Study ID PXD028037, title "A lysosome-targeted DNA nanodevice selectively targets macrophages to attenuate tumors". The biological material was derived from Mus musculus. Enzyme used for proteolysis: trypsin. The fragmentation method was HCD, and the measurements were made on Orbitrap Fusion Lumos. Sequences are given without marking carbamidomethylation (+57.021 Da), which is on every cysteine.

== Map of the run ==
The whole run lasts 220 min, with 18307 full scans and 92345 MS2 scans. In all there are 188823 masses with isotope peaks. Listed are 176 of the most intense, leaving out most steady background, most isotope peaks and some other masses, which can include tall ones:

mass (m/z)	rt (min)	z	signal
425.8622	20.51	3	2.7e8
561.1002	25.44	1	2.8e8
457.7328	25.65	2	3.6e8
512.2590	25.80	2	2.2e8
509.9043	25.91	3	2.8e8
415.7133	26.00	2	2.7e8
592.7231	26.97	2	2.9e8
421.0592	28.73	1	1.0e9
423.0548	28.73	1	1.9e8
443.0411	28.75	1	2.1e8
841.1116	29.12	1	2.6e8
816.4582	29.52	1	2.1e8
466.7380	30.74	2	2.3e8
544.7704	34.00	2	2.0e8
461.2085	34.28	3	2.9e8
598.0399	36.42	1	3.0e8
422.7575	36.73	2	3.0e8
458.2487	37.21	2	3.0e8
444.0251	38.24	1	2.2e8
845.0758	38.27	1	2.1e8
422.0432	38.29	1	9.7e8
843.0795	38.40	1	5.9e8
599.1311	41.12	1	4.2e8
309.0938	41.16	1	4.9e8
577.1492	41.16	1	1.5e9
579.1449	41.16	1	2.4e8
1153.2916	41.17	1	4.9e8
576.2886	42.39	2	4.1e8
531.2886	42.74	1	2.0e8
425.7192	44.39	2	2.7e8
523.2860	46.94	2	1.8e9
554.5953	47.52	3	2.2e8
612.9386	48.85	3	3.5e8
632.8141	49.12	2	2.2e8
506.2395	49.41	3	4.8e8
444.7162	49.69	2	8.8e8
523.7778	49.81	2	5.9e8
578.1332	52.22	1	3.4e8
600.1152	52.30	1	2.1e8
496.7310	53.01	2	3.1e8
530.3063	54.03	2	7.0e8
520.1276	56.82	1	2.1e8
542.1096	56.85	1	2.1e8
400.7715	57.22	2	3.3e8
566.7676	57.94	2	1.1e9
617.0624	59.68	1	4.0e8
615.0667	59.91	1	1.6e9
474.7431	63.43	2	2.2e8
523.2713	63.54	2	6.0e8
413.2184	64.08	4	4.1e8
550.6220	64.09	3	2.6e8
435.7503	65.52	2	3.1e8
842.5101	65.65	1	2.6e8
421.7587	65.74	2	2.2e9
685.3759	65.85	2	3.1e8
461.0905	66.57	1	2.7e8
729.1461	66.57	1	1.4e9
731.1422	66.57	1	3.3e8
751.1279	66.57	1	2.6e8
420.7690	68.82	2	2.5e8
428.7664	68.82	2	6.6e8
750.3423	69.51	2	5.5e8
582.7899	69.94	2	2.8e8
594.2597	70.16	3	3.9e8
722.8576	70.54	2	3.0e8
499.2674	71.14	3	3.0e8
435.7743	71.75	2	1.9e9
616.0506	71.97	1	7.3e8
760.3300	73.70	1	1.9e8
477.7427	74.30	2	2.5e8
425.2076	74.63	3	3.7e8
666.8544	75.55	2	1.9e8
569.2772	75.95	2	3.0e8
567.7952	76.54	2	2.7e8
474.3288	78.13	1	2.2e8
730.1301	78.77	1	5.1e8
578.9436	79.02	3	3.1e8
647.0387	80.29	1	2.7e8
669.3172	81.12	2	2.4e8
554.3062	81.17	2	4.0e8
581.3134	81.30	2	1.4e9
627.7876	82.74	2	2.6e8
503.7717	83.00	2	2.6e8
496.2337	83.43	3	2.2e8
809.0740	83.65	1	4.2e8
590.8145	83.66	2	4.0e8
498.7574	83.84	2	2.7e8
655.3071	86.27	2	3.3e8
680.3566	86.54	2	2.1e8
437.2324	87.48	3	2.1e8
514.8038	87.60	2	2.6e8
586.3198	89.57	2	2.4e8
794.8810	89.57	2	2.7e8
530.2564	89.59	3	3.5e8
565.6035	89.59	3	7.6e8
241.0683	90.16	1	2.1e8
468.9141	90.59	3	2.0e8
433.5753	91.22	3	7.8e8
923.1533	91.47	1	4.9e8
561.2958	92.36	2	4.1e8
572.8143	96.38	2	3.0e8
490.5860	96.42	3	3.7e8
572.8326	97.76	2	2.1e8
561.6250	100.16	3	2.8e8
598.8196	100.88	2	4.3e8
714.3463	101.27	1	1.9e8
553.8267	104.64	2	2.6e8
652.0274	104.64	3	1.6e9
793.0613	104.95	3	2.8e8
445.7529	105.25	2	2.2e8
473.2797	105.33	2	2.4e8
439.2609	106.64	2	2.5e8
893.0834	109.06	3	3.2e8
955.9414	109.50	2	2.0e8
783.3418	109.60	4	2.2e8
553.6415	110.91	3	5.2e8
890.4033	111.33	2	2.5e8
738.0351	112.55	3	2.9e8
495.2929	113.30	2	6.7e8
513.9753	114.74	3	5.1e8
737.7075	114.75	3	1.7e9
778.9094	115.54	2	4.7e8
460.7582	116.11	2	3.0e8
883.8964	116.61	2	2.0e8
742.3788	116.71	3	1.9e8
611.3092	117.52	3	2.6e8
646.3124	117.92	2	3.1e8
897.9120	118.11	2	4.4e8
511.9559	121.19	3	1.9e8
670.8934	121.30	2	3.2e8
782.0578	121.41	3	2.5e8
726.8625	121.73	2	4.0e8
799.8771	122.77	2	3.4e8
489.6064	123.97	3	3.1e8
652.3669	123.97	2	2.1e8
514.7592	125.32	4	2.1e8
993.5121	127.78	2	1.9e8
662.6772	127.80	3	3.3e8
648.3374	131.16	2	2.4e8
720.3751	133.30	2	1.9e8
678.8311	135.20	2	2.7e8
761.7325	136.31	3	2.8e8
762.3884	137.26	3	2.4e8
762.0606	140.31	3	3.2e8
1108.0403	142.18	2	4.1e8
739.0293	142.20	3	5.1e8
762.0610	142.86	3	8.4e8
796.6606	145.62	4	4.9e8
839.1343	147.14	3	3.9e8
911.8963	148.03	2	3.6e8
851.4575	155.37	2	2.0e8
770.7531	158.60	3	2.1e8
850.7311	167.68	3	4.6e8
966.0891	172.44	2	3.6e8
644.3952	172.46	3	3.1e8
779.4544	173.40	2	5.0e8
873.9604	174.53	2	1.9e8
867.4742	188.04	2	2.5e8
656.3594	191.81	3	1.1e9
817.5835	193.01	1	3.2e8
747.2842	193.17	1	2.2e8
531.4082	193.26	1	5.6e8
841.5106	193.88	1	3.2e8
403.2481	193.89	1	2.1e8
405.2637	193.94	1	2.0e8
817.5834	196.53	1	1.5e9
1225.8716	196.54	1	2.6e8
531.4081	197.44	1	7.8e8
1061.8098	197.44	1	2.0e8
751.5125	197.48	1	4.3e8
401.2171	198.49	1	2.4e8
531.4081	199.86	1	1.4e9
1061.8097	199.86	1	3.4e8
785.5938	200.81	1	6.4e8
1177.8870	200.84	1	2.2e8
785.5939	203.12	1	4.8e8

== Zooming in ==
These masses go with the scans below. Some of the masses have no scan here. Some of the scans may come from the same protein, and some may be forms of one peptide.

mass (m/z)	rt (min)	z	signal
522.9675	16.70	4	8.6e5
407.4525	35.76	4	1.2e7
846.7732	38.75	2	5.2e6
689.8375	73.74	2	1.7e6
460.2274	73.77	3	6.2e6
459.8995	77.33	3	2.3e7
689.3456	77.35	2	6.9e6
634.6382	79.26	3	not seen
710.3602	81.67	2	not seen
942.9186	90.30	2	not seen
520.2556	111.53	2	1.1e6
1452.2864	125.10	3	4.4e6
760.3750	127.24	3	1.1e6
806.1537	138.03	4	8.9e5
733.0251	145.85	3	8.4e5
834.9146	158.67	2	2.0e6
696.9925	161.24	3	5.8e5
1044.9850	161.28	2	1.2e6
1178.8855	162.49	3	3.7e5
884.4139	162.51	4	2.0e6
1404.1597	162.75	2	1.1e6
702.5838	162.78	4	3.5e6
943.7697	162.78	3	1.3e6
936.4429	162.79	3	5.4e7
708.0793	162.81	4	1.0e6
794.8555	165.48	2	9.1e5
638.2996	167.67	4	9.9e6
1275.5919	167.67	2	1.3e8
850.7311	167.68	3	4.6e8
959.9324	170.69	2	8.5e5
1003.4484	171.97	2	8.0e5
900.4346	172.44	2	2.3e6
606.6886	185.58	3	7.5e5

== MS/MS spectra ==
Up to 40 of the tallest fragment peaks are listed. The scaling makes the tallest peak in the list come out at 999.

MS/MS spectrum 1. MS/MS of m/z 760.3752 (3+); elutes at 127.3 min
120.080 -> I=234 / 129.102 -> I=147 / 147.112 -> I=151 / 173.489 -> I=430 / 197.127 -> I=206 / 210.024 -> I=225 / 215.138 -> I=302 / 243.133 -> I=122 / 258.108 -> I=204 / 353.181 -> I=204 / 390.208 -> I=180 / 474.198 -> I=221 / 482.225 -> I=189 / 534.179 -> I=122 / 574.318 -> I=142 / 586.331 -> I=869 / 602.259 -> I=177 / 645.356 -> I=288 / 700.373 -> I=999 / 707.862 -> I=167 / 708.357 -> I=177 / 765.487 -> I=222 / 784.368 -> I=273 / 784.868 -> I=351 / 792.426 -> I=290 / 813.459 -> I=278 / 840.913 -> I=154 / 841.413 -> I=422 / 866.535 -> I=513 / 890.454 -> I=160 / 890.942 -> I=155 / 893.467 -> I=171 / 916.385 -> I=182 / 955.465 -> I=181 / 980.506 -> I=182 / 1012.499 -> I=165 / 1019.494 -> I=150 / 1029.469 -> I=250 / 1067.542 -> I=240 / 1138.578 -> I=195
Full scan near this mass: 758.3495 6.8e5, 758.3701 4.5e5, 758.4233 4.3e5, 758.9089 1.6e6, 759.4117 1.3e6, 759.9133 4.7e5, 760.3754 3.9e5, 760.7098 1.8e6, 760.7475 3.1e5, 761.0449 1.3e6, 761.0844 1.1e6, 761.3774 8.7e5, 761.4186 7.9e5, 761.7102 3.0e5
Assignments:
  129.10 y1-H2O
  147.11 y1
  215.14 a2
  243.13 b2
  353.18 b3-H2O
  482.23 b4-H2O
  784.37 y13++
  784.87 y13++ iso1
  840.91 y14++
  890.45 y7
  1019.49 y8
Plausible peptides:
#1 ELQEVITMTSQELEESREK - good
From: Golgin subfamily A member 3 (Golga3, P55937)

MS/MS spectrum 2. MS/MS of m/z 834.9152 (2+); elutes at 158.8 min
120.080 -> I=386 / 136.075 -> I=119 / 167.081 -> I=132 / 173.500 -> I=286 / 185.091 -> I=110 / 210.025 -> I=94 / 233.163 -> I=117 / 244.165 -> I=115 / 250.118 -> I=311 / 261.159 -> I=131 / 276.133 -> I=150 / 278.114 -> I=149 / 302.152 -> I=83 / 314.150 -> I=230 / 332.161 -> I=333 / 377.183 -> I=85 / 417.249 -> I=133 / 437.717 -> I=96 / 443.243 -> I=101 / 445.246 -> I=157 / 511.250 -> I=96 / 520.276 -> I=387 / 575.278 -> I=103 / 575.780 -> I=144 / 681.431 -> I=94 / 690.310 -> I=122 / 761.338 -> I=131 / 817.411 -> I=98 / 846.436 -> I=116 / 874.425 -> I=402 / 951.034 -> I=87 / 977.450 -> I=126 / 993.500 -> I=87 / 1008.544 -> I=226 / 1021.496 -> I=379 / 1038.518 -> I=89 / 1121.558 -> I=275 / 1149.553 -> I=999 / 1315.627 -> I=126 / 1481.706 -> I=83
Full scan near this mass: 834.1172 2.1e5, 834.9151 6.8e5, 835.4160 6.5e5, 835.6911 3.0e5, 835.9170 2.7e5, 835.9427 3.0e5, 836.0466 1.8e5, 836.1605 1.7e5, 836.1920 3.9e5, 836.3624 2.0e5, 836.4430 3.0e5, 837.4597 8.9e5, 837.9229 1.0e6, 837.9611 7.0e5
Assignments:
  120.08 Imm-F
  167.08 internal PS-H2O
  185.09 internal PS
  233.16 internal IF-CO
  261.16 internal IF
  276.13 internal FQ
  314.15 internal PSF-H2O
  332.16 internal PSF
  437.72 b7++
  445.25 internal PSFL
  511.25 b8++
  520.28 y5
  575.28 b9++
  575.78 b9++ iso1
  690.31 b5
  761.34 b6
  846.44 a7
  874.43 b7
  993.50 a8
  1021.50 b8
  1121.56 a9
  1149.55 b9
  1315.63 b11-H2O
Plausible peptides:
#1 FRCPEAIFQPSFLG - tentative
#2 FRCPEALFQPSFLG - tentative
From: Actin, cytoplasmic 2 (Actg1, P63260) (or a close relative)

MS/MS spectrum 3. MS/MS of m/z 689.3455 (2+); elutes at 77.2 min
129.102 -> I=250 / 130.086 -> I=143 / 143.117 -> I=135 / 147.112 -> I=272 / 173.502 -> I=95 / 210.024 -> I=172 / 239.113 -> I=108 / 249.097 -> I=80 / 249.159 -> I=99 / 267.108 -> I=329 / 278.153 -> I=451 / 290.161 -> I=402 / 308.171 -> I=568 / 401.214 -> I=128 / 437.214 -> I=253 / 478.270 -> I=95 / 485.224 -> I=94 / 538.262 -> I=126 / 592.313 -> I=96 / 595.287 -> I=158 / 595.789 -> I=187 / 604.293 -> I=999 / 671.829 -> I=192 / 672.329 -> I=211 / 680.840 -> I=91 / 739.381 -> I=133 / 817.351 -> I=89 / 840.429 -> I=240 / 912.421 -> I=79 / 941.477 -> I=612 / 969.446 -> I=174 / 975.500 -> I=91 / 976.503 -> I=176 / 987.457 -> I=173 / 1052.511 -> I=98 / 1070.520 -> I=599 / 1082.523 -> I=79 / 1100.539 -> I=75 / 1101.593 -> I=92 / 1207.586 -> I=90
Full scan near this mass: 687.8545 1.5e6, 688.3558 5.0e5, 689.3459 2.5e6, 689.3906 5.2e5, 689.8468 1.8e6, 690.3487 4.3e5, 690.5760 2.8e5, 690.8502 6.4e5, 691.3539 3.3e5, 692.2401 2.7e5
Assignments:
  129.10 y1-H2O
  130.09 y1-NH3
  143.12 a2
  147.11 y1
  239.11 internal HE-CO
  249.10 internal HE-H2O
  267.11 internal HE
  278.15 y2
  290.16 b3-H2O
  308.17 b3
  437.21 b4
  478.27 y4
  485.22 b9-H2O++
  538.26 b5
  592.31 y5
  595.29 y10-H2O++
  595.79 y10-H2O++ iso1
  604.29 y10++
  739.38 y6
  840.43 y7
  941.48 y8
  969.45 b9-H2O
  987.46 b9
  1052.51 y9-H2O
  1070.52 y9
  1082.52 b10-H2O
  1100.54 b10
  1207.59 y10
Plausible peptides:
#1 GIHETTFNSIMK - firm
From: Actin, cytoplasmic 2 (Actg1, P63260) (or a close relative)

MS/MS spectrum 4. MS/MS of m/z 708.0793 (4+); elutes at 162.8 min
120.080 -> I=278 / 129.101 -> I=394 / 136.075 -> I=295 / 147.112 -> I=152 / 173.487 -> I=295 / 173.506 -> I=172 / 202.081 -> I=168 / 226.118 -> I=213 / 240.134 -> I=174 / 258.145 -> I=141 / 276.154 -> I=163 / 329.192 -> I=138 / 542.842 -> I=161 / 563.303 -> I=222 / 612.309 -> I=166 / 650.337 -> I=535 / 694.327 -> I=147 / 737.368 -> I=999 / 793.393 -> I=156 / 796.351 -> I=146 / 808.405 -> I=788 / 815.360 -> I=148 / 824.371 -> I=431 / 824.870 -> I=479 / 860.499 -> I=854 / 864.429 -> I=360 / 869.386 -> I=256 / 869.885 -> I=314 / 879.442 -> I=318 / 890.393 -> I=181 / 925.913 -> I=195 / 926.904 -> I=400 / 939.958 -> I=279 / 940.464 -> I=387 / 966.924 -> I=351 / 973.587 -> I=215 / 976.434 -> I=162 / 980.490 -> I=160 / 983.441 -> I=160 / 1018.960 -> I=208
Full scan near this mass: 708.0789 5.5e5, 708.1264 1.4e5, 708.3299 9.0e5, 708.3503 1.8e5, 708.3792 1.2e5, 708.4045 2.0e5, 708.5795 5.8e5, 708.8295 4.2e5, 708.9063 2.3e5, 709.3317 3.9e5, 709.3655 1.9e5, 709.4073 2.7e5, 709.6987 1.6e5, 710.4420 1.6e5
Assignments:
  120.08 Imm-F
  129.10 y1-H2O
  136.08 Imm-Y
  147.11 y1
  240.13 b2-H2O
  258.15 b2
  276.15 y2
  563.30 y5
  650.34 y6
  694.33 b5
  737.37 y7
  793.39 b6
  808.41 y8
  815.36 b13-H2O++
  824.37 b13++
  824.87 b13++ iso1
  864.43 b7
  869.39 y16++
  869.89 y16++ iso1
  879.44 y9
  926.90 y17++
  966.92 b16-H2O++
  980.49 y10
  983.44 y18++
  1018.96 y19++
Plausible peptides:
#1 EKLCYVALDFEQEMATAASSSSLEK + a sodium ion in place of a proton (+21.982 Da) (site open) - good
From: Actin, cytoplasmic 2 (Actg1, P63260) (or a close relative)

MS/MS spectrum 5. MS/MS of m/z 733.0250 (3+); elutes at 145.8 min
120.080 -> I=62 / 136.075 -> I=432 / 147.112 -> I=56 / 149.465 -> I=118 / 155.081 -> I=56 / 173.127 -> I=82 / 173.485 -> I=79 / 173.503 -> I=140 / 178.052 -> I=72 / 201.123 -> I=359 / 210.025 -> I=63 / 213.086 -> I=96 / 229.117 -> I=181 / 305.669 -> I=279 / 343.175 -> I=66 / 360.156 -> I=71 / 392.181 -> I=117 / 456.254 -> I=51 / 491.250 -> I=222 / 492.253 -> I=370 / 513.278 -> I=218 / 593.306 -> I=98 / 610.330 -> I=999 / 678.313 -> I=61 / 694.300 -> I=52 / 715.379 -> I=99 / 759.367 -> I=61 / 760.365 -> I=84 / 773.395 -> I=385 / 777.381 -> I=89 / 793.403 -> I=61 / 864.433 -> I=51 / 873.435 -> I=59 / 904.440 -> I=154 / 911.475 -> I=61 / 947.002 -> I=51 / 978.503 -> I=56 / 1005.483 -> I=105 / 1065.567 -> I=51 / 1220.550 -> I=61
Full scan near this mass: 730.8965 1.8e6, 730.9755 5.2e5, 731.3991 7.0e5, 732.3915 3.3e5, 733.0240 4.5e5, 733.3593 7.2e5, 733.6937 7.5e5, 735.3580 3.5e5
Assignments:
  136.08 Imm-Y
  155.08 internal PG
  201.12 a2
  229.12 b2
  305.67 y6++
  343.18 y3
  392.18 b3
  456.25 y4
  513.28 y5
  593.31 y6-NH3
  610.33 y6
  678.31 b6
  759.37 b7-H2O
  760.37 b7-NH3
  773.40 y7
  777.38 b7
  873.44 b8-NH3
  904.44 y8
  1005.48 y9
  1220.55 y12
Plausible peptides:
#1 DLYANTVLSGGTTMYPGIAD[-18.0106]R - tentative
#2 DLYANTVLSGGTTMYPGLAD[-18.0106]R - tentative
From: Actin, cytoplasmic 2 (Actg1, P63260) (or a close relative)

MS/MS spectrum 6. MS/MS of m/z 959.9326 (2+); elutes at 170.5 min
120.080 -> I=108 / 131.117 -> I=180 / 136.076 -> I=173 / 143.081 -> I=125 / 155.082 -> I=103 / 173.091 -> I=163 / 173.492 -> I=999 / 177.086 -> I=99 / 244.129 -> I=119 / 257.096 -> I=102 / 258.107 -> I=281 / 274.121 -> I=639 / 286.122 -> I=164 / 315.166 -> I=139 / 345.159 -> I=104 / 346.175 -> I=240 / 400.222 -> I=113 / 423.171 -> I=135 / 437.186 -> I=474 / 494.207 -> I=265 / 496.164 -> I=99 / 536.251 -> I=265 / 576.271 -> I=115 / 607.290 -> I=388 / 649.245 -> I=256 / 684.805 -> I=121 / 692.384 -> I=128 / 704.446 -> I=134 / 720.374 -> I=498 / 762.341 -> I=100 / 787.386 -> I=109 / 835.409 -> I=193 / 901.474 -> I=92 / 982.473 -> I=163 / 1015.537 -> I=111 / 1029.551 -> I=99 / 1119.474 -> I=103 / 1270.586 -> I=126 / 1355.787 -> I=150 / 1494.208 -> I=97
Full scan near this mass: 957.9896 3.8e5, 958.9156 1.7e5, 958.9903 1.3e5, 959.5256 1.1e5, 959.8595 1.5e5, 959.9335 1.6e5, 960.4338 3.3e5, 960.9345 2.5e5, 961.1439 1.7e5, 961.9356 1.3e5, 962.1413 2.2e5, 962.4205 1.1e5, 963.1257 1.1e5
Assignments:
  120.08 Imm-F
  136.08 Imm-Y
  177.09 y2
  244.13 internal ATA
  274.12 b2
  315.17 internal ATAA
  423.17 internal CYV
  437.19 b3
  494.21 internal CYVA
  536.25 b4
  607.29 b5
  692.38 a6
  720.37 b6
  835.41 b7
  982.47 b8
Plausible peptides:
#1 LCYVALDFEQEMATAAS - firm
From: Actin, cytoplasmic 2 (Actg1, P63260) (or a close relative)

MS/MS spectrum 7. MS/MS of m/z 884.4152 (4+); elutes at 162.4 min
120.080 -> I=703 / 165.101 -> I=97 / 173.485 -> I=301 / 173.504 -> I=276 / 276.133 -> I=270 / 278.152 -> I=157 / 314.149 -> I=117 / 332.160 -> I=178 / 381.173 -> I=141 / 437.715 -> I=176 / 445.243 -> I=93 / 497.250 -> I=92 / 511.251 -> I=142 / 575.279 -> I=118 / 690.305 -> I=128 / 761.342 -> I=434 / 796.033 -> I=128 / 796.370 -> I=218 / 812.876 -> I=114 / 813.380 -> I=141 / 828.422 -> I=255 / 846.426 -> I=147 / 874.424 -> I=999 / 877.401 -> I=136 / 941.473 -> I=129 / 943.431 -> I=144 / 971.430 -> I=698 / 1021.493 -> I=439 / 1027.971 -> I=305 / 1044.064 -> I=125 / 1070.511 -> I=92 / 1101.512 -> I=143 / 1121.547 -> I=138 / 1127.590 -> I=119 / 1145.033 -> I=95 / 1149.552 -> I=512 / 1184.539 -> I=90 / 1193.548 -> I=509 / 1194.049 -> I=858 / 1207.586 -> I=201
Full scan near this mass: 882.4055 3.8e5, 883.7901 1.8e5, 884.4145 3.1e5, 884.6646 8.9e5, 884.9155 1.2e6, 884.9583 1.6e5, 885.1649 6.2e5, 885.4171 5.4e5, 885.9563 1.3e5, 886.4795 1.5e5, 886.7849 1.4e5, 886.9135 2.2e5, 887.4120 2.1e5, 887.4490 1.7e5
Against scan 3, the neutral mass is about 2156.96 Da heavier. Recurring here: that scan's y2, y8, y9 and y10.
Assignments:
  120.08 Imm-F
  276.13 internal FQ
  278.15 y2
  314.15 internal PSF-H2O
  332.16 internal PSF
  381.17 b6++
  437.72 b7++
  445.24 internal PSFL
  511.25 b8++
  575.28 b9++
  690.31 b5
  761.34 b6
  796.03 y21+++
  796.37 y21+++ iso1
  812.88 y14++
  813.38 y14++ iso1
  846.43 a7
  874.42 b7
  877.40 y15++
  941.47 y8
  971.43 y17++
  1021.49 b8
  1027.97 y18++
  1070.51 y9
  1101.51 y19++
  1145.03 y20++
  1149.55 b9
  1184.54 y21-H2O++
  1193.55 y21++
  1194.05 y21++ iso1
  1207.59 y10
Plausible peptides:
#1 FRCPEALFQPSFLGMESCGIHETTFNSIMK - firm
From: Actin, cytoplasmic 2 (Actg1, P63260) (or a close relative)

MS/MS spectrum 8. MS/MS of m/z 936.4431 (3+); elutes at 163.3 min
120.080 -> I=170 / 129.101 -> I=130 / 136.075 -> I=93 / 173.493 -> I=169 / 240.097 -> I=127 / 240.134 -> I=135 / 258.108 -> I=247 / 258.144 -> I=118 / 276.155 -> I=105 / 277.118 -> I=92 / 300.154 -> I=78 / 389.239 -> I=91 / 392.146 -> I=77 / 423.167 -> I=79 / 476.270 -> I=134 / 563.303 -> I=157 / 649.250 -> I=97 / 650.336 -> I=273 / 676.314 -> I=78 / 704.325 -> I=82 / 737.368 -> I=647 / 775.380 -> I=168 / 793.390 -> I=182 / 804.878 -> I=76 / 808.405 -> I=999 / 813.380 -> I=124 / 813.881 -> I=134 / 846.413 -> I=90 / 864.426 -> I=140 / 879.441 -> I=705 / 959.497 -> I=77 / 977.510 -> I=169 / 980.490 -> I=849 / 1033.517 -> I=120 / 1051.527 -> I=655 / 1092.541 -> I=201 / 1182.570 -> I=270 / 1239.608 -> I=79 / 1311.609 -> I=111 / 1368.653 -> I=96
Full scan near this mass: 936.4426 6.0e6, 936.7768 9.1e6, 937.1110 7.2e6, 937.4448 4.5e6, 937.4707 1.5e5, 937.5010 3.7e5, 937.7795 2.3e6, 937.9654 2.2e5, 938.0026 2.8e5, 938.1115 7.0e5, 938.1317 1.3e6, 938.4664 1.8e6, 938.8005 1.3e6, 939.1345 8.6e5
Relative to scan 4, this peptide measures about 21.98 Da lighter. The peaks in common include that scan's b7, y2, y5, y6, y7, y8, y9 and y10. Moved by the same mass, divided by the ion's charge: that scan's b13++ to 813.38.
Assignments:
  120.08 Imm-F
  129.10 y1-H2O
  136.08 Imm-Y
  240.10 internal EQ-H2O
  240.13 b2-H2O
  258.11 internal EQ
  258.14 b2
  276.16 y2
  277.12 internal FE
  300.15 internal ALD
  389.24 y3
  392.15 internal DFE
  423.17 internal CYV
  476.27 y4
  563.30 y5
  650.34 y6
  676.31 b5-H2O
  737.37 y7
  775.38 b6-H2O
  793.39 b6
  808.41 y8
  813.38 b13++
  813.88 b13++ iso1
  846.41 b7-H2O
  864.43 b7
  879.44 y9
  959.50 b8-H2O
  977.51 b8
  980.49 y10
  1033.52 y11-H2O
  1051.53 y11
  1092.54 b9
  1182.57 y12
  1239.61 b10
  1311.61 y13
  1368.65 b11
Plausible peptides:
#1 EKLCYVALDFEQEMATAASSSSLEK - firm
From: Actin, cytoplasmic 2 (Actg1, P63260) (or a close relative)

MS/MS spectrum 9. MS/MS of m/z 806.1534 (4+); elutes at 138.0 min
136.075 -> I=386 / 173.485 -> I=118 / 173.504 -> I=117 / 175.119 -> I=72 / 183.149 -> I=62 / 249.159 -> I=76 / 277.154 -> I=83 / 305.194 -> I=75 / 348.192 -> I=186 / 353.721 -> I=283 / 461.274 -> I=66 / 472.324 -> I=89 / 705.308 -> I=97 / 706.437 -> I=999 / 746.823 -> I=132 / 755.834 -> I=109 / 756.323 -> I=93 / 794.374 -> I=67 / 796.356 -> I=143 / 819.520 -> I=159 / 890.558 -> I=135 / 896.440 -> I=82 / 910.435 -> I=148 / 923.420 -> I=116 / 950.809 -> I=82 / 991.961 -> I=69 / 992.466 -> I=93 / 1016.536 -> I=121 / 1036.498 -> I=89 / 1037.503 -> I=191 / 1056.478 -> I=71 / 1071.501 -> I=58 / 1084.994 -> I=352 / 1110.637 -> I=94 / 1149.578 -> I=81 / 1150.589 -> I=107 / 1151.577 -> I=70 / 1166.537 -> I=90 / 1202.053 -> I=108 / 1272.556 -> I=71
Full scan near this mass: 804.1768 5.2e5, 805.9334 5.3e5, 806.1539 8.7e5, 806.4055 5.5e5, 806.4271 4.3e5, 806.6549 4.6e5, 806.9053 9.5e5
Assignments:
  136.08 Imm-Y
  175.12 y1
  249.16 internal IY-CO
  277.15 internal IY
  305.19 y5++
  348.19 internal YAL
  353.72 y6++
  472.32 y4
  705.31 b14++
  706.44 y6
  746.82 b15-H2O++
  755.83 b15++
  756.32 b7
  796.36 b16-H2O++
  819.52 y7
  890.56 y8
  910.44 b18++
  991.96 b19++
  992.47 b19++ iso1
  1056.48 b20++
  1084.99 b21++
  1110.64 y10
  1166.54 b22++
  1202.05 b23++
  1272.56 b13
Plausible peptides:
#1 TTGIVM[+15.9949]DSGDGVTHTVPIYEGYALPHAILR plus a sodium ion in place of a proton (+21.982 Da), site not determined - tentative
From: Actin, cytoplasmic 2 (Actg1, P63260) (or a close relative), if the peptide is right

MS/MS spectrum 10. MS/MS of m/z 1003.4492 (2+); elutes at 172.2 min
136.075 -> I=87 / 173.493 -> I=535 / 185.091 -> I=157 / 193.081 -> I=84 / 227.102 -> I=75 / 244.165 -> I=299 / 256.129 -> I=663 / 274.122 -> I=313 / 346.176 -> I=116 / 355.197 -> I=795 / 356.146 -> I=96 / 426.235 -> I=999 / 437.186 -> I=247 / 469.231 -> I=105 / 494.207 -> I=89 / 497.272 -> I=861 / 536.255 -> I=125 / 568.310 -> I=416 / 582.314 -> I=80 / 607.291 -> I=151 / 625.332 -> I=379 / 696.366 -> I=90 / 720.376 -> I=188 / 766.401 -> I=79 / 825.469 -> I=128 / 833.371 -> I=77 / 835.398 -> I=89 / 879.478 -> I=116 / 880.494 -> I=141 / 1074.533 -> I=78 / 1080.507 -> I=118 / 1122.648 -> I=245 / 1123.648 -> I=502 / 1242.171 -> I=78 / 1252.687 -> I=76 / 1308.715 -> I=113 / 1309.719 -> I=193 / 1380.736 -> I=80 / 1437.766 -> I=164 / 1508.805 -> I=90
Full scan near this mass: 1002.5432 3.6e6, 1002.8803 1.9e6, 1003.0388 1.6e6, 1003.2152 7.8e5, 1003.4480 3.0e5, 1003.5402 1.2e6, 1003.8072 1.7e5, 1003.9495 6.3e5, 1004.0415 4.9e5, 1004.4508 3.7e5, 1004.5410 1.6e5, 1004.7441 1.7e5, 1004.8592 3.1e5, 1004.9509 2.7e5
Compared with scan 6, this peptide measures about 87.03 Da heavier. Shared peaks include scan 6's b2, b3, b4, b5, b6 and b7.
Assignments:
  136.08 Imm-Y
  193.08 y2
  274.12 b2
  437.19 b3
  536.26 b4
  607.29 b5
  720.38 b6
  835.40 b7
Plausible peptides:
#1 LCYVALDFEQEMATAASS - good
From: Actin, cytoplasmic 2 (Actg1, P63260) (or a close relative)

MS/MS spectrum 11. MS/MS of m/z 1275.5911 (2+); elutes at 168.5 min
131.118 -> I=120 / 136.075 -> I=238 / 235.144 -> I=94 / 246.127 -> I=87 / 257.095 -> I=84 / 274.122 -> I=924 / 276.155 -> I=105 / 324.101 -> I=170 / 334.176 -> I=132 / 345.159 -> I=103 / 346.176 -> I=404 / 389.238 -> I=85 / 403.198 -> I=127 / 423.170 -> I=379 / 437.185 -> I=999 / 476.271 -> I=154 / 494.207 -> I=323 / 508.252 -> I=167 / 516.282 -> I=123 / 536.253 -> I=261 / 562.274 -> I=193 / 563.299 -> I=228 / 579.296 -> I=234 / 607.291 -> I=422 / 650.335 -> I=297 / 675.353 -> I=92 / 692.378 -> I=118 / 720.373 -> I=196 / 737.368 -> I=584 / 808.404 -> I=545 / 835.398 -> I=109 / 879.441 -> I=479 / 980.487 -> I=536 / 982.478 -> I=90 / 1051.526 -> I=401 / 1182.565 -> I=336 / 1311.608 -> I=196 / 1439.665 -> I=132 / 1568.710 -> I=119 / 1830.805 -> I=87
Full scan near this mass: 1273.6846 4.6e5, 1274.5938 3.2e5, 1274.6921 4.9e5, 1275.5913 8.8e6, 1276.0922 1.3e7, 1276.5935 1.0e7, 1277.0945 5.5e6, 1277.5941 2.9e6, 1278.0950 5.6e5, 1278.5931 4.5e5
Against scan 8, the neutral mass is about 257.14 Da lighter. Shared peaks include scan 8's y6, y7, y8, y9, y10, y11, y12 and y13. Moved by the same mass: that scan's b6 to 536.25 (b4 here), b7 to 607.29 (b5 here), b8 to 720.37 (b6 here), b9 to 835.40 (b7 here), b10 to 982.48 (b8 here).
Assignments:
  136.08 Imm-Y
  246.13 a2
  274.12 b2
  276.16 y2
  324.10 internal CY
  334.18 internal YVA
  389.24 y3
  423.17 internal CYV
  437.19 b3
  476.27 y4
  494.21 internal CYVA
  536.25 b4
  563.30 y5
  579.30 a5
  607.29 b5
  650.34 y6
  692.38 a6
  720.37 b6
  737.37 y7
  808.40 y8
  835.40 b7
  879.44 y9
  980.49 y10
  982.48 b8
  1051.53 y11
  1182.57 y12
  1311.61 y13
  1439.67 y14
  1568.71 y15
  1830.81 y17
Plausible peptides:
#1 LCYVALDFEQEMATAASSSSLEK - firm
From: Actin, cytoplasmic 2 (Actg1, P63260) (or a close relative)

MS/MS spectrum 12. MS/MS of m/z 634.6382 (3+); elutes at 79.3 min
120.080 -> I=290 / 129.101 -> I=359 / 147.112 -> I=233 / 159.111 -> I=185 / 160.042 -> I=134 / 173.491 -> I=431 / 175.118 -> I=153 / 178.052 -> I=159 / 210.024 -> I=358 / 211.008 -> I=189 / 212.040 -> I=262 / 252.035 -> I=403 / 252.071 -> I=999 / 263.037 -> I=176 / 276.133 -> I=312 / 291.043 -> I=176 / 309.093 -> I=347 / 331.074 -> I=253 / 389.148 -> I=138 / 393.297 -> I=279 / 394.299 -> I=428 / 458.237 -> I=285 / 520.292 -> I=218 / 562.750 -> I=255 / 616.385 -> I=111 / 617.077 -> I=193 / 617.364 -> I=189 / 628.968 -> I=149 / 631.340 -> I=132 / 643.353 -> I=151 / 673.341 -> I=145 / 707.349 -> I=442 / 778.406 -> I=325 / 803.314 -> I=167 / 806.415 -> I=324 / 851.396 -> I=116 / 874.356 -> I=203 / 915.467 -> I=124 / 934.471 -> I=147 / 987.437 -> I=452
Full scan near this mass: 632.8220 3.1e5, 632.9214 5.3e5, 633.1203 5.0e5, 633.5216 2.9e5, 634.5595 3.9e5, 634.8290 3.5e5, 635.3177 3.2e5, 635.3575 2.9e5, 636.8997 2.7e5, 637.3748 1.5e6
Assignments:
  120.08 Imm-F
  129.10 y1-H2O
  147.11 y1
  458.24 y7++
  562.75 b10++
  631.34 y5
  778.41 y6
  803.31 b7
  874.36 b8
  915.47 y7
  987.44 b9
Plausible peptides:
#1 EADSREDAIHFLQNEK - good
From: Golgin subfamily A member 3 (Golga3, P55937)

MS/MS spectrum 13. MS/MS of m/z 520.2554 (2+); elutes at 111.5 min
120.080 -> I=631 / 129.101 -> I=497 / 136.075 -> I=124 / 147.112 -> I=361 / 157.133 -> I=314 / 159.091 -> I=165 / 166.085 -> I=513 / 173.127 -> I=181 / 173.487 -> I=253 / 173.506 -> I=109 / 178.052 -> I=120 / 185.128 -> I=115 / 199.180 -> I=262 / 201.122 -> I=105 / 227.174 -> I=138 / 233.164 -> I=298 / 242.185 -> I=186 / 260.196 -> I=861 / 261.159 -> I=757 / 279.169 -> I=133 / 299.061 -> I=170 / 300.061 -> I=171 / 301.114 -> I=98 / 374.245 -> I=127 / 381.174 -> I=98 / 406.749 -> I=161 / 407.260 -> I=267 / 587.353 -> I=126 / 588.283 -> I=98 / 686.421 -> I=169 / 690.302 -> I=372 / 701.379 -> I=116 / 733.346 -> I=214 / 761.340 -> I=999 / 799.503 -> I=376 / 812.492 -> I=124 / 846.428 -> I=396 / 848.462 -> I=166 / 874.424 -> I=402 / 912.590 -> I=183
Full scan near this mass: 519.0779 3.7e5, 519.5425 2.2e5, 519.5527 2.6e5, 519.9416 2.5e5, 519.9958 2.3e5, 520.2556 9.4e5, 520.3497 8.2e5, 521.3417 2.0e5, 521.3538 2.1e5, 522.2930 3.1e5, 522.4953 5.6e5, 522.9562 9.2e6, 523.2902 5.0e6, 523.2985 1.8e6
Assignments:
  120.08 Imm-F
  166.09 y1
  261.16 y2-H2O
  279.17 y2
  381.17 b6++
  690.30 b5
  733.35 a6
  761.34 b6
  846.43 a7
  874.42 b7
Plausible peptides:
#1 FRCPEAIF - speculative
#2 FRCPEALF - speculative
From: Actin, cytoplasmic 2 (Actg1, P63260) (or a close relative), if the peptide is right

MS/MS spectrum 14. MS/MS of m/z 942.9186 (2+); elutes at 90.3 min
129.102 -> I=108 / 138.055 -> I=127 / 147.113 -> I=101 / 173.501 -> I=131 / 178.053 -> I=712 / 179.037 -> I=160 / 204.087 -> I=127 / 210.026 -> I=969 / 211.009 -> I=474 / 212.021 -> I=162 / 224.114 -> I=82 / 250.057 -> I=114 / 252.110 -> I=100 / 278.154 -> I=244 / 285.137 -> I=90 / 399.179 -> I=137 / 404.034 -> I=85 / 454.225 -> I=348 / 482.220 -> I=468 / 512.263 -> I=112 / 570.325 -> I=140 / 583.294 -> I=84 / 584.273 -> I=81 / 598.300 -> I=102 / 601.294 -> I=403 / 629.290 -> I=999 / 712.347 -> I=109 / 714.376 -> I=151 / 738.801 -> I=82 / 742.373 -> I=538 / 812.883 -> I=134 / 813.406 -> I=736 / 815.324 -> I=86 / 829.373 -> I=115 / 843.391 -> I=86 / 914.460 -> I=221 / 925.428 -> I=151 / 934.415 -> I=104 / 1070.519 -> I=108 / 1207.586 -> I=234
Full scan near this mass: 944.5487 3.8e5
Compared with scan 3, the neutral mass is about 507.15 Da heavier. Shared peaks include scan 3's y1, y2, y9 and y10. Shifted by that mass: scan 3's b3 to 815.32 (b7 here).
Assignments:
  129.10 y1-H2O
  147.11 y1
  278.15 y2
  738.80 b13-H2O++
  812.88 y14++
  815.32 b7
  934.42 p-NH3++
  1070.52 y9
  1207.59 y10
Plausible peptides:
#1 MESCGIHETTFNSIMK - good
From: Actin, cytoplasmic 2 (Actg1, P63260) (or a close relative)

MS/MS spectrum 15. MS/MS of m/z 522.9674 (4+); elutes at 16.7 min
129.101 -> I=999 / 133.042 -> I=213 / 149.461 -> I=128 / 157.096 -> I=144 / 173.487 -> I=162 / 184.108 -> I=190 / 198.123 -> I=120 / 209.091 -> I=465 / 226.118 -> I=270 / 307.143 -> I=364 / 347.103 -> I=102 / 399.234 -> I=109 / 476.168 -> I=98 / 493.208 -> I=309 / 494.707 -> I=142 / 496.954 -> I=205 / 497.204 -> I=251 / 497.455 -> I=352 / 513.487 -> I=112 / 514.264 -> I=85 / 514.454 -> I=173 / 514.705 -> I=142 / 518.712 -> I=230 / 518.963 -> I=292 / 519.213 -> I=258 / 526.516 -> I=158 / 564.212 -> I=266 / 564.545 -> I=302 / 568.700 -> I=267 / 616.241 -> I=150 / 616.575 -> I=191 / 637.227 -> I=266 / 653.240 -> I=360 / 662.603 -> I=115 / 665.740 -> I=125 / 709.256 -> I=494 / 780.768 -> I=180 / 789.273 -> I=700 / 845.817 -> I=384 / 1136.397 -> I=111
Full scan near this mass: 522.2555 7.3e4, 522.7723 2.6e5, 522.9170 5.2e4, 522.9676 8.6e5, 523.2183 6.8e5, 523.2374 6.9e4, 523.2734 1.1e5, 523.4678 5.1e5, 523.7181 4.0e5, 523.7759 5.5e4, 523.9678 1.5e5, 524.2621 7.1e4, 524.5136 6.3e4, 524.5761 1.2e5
Assignments:
  129.10 y1-H2O
  133.04 Imm-C(cam)
  157.10 internal GV
  226.12 b2-NH3
  307.14 y2
  347.10 internal GEC
  399.23 b4
  493.21 y4
  518.71 p-NH3++++
  518.96 p-NH3++++ iso1
  519.21 p-NH3++++ iso2
  526.52 y13+++
  564.21 y14+++
  564.55 y14+++ iso1
  568.70 y9++
  616.24 y16+++
  616.58 y16+++ iso1
  637.23 y10++
  653.24 y5
  665.74 y11++
  709.26 y12++
  789.27 y13++
  845.82 y14++
  1136.40 y9
Plausible peptides:
#1 NKGVLCSGHGECHCGECK - firm
From: Integrin beta-5 (Itgb5, O70309)

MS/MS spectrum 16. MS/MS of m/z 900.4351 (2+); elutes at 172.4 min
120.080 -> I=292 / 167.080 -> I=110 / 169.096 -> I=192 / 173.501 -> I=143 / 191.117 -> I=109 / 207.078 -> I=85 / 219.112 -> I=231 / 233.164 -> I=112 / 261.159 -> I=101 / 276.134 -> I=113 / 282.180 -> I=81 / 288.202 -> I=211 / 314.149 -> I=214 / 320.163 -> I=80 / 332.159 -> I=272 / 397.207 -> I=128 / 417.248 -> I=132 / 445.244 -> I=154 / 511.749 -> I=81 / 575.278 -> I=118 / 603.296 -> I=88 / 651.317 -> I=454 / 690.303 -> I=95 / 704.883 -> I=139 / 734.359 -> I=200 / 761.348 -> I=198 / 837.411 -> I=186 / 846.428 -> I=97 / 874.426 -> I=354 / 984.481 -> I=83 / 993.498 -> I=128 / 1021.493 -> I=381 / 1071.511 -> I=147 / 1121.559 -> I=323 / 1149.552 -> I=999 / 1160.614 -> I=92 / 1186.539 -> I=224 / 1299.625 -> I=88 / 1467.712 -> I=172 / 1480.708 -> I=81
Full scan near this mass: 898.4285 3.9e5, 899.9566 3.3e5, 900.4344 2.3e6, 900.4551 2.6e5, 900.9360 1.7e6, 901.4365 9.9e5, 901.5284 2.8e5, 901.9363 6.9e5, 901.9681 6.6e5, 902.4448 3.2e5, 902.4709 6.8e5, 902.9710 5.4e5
Compared with scan 7, the neutral mass is about 1734.78 Da lighter. Shared peaks include scan 7's b5, b6, b7, b8, b9 and b9++.
Assignments:
  120.08 Imm-F
  207.08 y2
  233.16 internal LF-CO
  261.16 internal LF
  276.13 internal FQ
  314.15 internal PSF-H2O
  320.16 y3
  332.16 internal PSF
  445.24 internal PSFL
  575.28 b9++
  651.32 y6
  690.30 b5
  761.35 b6
  846.43 a7
  874.43 b7
  993.50 a8
  1021.49 b8
  1121.56 a9
  1149.55 b9
  1480.71 b12
Plausible peptides:
#1 FRCPEALFQPSFLGM - firm
From: Actin, cytoplasmic 2 (Actg1, P63260) (or a close relative)

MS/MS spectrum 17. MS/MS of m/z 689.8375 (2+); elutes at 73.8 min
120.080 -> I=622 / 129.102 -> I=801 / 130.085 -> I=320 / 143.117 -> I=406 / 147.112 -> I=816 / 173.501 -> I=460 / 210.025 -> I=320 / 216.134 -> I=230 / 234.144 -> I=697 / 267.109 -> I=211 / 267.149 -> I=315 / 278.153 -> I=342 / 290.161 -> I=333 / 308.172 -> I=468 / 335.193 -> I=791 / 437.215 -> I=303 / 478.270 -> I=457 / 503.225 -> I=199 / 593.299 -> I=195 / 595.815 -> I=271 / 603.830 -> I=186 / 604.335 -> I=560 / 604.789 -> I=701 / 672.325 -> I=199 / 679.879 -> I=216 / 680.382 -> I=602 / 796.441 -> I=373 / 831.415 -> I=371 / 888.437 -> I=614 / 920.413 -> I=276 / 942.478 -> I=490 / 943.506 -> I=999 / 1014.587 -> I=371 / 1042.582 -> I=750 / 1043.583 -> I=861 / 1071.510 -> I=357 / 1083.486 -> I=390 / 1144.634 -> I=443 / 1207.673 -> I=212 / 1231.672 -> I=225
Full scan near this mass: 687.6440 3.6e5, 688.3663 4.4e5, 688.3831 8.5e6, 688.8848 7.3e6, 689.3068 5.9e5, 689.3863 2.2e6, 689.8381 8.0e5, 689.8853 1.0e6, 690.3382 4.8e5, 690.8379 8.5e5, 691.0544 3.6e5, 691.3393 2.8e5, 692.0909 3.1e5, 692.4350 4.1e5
Against scan 3, the neutral mass is about 0.98 Da heavier. Recurring here: scan 3's b3, b4, y1, y2 and y4. Moved by the same mass, divided by the ion's charge: scan 3's y5 to 593.30, y8 to 942.48, y9 to 1071.51, y10++ to 604.79.
Assignments:
  120.08 Imm-F
  129.10 y1-H2O
  130.09 y1-NH3
  143.12 a2
  147.11 y1
  278.15 y2
  290.16 b3-H2O
  308.17 b3
  437.22 b4
  478.27 y4
  593.30 y5
  604.79 y10++
  942.48 y8
  1071.51 y9
Plausible peptides:
#1 GIHETTFN[+0.9840]SIMK - firm
From: Actin, cytoplasmic 2 (Actg1, P63260) (or a close relative)

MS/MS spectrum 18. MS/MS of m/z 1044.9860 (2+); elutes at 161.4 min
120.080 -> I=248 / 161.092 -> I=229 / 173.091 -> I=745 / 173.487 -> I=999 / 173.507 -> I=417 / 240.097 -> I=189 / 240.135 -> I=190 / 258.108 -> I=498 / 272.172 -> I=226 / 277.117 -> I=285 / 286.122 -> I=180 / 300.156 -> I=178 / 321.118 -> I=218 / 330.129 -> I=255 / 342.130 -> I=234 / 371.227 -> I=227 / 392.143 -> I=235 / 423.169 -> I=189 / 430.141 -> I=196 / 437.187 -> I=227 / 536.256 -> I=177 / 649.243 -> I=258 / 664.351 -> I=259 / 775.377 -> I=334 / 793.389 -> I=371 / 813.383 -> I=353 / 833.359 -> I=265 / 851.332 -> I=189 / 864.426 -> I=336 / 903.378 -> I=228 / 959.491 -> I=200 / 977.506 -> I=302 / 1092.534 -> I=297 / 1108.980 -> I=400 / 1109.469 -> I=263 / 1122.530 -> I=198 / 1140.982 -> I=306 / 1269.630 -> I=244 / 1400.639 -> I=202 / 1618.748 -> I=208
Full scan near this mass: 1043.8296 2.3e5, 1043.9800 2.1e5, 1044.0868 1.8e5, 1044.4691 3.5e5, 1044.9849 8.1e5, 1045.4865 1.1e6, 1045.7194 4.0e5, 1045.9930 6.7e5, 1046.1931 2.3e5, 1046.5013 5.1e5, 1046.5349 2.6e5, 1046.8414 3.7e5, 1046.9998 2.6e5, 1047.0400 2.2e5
Against scan 8, the neutral mass is about 718.35 Da lighter. Recurring here: that scan's b6, b7, b8, b9 and b13++. Moved by the same mass: scan 8's y9 to 161.09 (y2 here).
Assignments:
  120.08 Imm-F
  161.09 y2
  240.14 b2-H2O
  300.16 internal ALD
  371.23 b3
  392.14 internal DFE
  423.17 internal CYV
  437.19 internal LCY
  536.26 internal LCYV
  775.38 b6-H2O
  793.39 b6
  813.38 b13++
  864.43 b7
  959.49 b8-H2O
  977.51 b8
  1092.53 b9
Plausible peptides:
#1 EKLCYVALDFEQEMATAA - good
From: Actin, cytoplasmic 2 (Actg1, P63260) (or a close relative)

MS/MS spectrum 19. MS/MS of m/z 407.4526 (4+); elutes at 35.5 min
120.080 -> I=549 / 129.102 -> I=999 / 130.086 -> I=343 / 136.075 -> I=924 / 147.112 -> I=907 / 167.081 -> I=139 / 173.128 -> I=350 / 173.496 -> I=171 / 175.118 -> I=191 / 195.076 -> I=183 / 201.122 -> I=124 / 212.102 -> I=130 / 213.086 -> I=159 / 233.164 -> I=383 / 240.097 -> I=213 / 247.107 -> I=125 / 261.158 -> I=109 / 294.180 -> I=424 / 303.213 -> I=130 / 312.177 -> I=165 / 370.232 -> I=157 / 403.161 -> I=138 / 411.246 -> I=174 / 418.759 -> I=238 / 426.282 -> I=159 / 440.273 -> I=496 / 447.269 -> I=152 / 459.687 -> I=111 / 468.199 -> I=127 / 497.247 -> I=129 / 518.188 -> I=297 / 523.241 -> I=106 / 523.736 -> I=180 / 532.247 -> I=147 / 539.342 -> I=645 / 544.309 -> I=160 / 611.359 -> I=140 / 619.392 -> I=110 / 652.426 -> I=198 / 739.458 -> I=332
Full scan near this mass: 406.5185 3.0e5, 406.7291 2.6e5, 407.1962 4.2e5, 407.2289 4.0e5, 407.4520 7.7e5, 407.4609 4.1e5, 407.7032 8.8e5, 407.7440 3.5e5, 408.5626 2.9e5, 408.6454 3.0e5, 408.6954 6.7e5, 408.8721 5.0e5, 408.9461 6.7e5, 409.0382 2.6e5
Assignments:
  129.10 y1-H2O
  130.09 y1-NH3
  136.08 Imm-Y
  147.11 y1
  173.13 internal SI-CO
  201.12 internal SI
  240.10 b2-H2O
  303.21 y2
  370.23 y6++
  403.16 b3-H2O
  418.76 y7++
  440.27 y3
  447.27 y8++
  518.19 b4
  539.34 y4
  652.43 y5
  739.46 y6
Plausible peptides:
#1 QEYD[-18.0106]ESGPSIVHRK - tentative
#2 QEYDES[-18.0106]GPSIVHRK - speculative
#3 QEYDE[-18.0106]SGPSIVHRK - speculative
#4 QE[-18.0106]YDESGPSIVHRK - speculative
From: Actin, cytoplasmic 2 (Actg1, P63260) (or a close relative)

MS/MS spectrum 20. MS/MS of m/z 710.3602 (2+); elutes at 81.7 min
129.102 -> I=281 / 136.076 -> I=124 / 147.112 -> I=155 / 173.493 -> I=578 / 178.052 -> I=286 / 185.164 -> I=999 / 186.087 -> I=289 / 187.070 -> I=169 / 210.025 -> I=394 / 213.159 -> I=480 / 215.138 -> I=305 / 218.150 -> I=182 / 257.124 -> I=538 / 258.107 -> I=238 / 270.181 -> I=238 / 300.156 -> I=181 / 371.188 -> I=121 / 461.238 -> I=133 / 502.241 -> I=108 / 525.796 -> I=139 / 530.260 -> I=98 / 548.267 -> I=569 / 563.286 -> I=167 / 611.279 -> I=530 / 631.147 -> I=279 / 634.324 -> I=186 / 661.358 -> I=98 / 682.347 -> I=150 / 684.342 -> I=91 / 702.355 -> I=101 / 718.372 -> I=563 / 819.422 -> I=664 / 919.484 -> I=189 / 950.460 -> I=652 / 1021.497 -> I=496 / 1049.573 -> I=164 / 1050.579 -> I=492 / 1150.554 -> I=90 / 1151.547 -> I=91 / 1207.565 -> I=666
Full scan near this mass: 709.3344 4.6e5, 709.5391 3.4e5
Assignments:
  129.10 y1-H2O
  136.08 Imm-Y
  147.11 y1
  218.15 y2
  530.26 y6-H2O
  548.27 y6
  661.36 y7
  684.34 b6-H2O
  718.37 y8
Plausible peptides:
#1 AEQPLYGLDGSAAK - good
From: Serine/threonine-protein kinase tousled-like 2 (Tlk2, O55047)

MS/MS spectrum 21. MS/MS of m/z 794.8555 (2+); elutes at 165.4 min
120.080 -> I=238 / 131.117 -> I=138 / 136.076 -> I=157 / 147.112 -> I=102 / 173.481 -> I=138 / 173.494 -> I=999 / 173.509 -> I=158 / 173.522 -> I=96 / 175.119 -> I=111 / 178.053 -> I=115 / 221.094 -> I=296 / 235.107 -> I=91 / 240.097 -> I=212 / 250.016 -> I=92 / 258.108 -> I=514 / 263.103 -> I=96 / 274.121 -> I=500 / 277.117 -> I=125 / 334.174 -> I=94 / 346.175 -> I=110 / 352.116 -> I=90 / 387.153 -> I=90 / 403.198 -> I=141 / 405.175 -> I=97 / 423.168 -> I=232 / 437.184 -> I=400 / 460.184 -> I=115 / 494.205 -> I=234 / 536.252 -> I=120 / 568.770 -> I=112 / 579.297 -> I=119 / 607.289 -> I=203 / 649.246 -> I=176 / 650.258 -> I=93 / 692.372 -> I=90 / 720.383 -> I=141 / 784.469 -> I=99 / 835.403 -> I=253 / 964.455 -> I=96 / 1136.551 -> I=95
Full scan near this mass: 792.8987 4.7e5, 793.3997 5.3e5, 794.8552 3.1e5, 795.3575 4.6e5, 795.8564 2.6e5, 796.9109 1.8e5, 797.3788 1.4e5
Compared with scan 6, the neutral mass is about 330.15 Da lighter. Shared peaks include scan 6's b2, b3, b4, b5 and b7.
Assignments:
  120.08 Imm-F
  136.08 Imm-Y
  221.09 y2
  274.12 b2
  334.17 internal YVA
  387.15 internal EQE
  405.18 internal FEQ
  423.17 internal CYV
  437.18 b3
  460.18 y4-H2O
  494.21 internal CYVA
  536.25 b4
  579.30 a5
  607.29 b5
  835.40 b7
  964.46 b8-H2O
Plausible peptides:
#1 LCYVALDFEQEMA - firm
From: Actin, cytoplasmic 2 (Actg1, P63260) (or a close relative)

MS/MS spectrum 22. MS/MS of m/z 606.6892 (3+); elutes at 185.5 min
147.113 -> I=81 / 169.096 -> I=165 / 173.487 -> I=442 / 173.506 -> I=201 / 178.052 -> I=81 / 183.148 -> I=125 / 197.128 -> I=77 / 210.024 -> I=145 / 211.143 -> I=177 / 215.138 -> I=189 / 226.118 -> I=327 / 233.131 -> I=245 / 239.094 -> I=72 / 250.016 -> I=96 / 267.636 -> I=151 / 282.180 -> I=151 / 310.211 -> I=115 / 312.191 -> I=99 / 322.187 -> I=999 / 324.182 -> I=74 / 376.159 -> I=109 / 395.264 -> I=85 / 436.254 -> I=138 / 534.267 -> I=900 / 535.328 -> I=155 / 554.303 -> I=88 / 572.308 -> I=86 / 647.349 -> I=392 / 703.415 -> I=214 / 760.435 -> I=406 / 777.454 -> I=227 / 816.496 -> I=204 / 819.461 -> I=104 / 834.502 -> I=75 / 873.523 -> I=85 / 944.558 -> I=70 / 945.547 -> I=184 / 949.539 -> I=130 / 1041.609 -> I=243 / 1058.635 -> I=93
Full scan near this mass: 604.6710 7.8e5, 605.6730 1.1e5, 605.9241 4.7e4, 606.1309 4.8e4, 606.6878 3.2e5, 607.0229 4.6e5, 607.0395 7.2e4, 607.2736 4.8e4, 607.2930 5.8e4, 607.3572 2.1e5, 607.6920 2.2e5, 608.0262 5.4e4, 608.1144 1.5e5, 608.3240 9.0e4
Assignments:
  169.10 internal PA
  183.15 internal LP-CO
  197.13 internal VP
  211.14 internal LP
  215.14 a2
  226.12 internal PQ
  267.64 y4++
  282.18 internal PAL
  310.21 internal PLV
  312.19 a3
  322.19 y2
  324.18 y5++
  395.26 internal PALL
  436.25 internal LPQP
  534.27 y4
  535.33 internal PQPLV
  647.35 y5
  760.44 y6
  777.45 b7
  873.52 y7
  944.56 y8
  945.55 b9
  1041.61 y9
  1058.64 b10
Plausible peptides:
#1 ELPQPLVPALLLPDFR - good
From: ArhGAP9 (Arhgap9, Q1HDU4)

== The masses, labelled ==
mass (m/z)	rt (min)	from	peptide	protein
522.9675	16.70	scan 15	NKGVLCSGHGECHCGECK	Itgb5
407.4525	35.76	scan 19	QEYD[-18.0106]ESGPSIVHRK (site uncertain)	Actg1 (or a close relative)
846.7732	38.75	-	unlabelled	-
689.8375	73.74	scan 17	GIHETTFN[+0.9840]SIMK	Actg1 (or a close relative)
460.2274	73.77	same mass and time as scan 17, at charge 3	GIHETTFN[+0.9840]SIMK	Actg1 (or a close relative)
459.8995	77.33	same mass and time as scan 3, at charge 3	GIHETTFNSIMK	Actg1 (or a close relative)
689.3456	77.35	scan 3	GIHETTFNSIMK	Actg1 (or a close relative)
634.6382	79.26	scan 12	EADSREDAIHFLQNEK	Golga3
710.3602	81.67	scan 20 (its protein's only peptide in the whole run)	AEQPLYGLDGSAAK	Tlk2 (rests on one peptide)
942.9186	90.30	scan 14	MESCGIHETTFNSIMK	Actg1 (or a close relative)
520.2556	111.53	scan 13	FRCPEAIF (only a guess)	Actg1 (or a close relative), if the peptide is right
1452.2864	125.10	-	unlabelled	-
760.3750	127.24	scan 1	ELQEVITMTSQELEESREK	Golga3
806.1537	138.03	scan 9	TTGIVM[+15.9949]DSGDGVTHTVPIYEGYALPHAILR with a sodium ion in place of a proton (+21.982 Da); the site is not settled (only a guess)	Actg1 (or a close relative), if the peptide is right
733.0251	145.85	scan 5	DLYANTVLSGGTTMYPGIAD[-18.0106]R (I or L uncertain)	Actg1 (or a close relative)
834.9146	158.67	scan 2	FRCPEAIFQPSFLG (I or L uncertain)	Actg1 (or a close relative)
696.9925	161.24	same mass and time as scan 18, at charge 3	EKLCYVALDFEQEMATAA	Actg1 (or a close relative)
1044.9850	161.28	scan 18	EKLCYVALDFEQEMATAA	Actg1 (or a close relative)
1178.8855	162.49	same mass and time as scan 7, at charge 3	FRCPEALFQPSFLGMESCGIHETTFNSIMK	Actg1 (or a close relative)
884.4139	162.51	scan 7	FRCPEALFQPSFLGMESCGIHETTFNSIMK	Actg1 (or a close relative)
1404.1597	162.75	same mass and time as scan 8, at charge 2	EKLCYVALDFEQEMATAASSSSLEK	Actg1 (or a close relative)
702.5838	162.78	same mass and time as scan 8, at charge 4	EKLCYVALDFEQEMATAASSSSLEK	Actg1 (or a close relative)
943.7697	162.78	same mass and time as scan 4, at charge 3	EKLCYVALDFEQEMATAASSSSLEK with a sodium ion in place of a proton (+21.982 Da); the site is not settled	Actg1 (or a close relative)
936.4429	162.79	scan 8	EKLCYVALDFEQEMATAASSSSLEK	Actg1 (or a close relative)
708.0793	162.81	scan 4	EKLCYVALDFEQEMATAASSSSLEK, carrying a sodium ion in place of a proton (+21.982 Da) at an undetermined site	Actg1 (or a close relative)
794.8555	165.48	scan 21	LCYVALDFEQEMA	Actg1 (or a close relative)
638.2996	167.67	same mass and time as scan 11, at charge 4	LCYVALDFEQEMATAASSSSLEK	Actg1 (or a close relative)
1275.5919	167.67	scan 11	LCYVALDFEQEMATAASSSSLEK	Actg1 (or a close relative)
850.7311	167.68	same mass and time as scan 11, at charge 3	LCYVALDFEQEMATAASSSSLEK	Actg1 (or a close relative)
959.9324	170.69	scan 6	LCYVALDFEQEMATAAS	Actg1 (or a close relative)
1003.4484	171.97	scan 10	LCYVALDFEQEMATAASS	Actg1 (or a close relative)
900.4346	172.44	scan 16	FRCPEALFQPSFLGM	Actg1 (or a close relative)
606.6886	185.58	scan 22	ELPQPLVPALLLPDFR	Arhgap9

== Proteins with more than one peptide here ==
- Scans 1 and 12: 2 peptides of Golgin subfamily A member 3 (Golga3, P55937). These scans cover residues 756-771 and 1060-1078 of its 1487 residues.
- Scans 2, 3, 4, 5, 6, 7, 8, 10, 11, 14, 16, 17, 18, 19 and 21: 13 peptides of Actin, cytoplasmic 2 (Actg1, P63260). These scans cover residues 214-238, 255-284, 292-312 and 360-373 of its 375 residues. Each could also come from a close relative. Scans 9 and 13 may belong here too.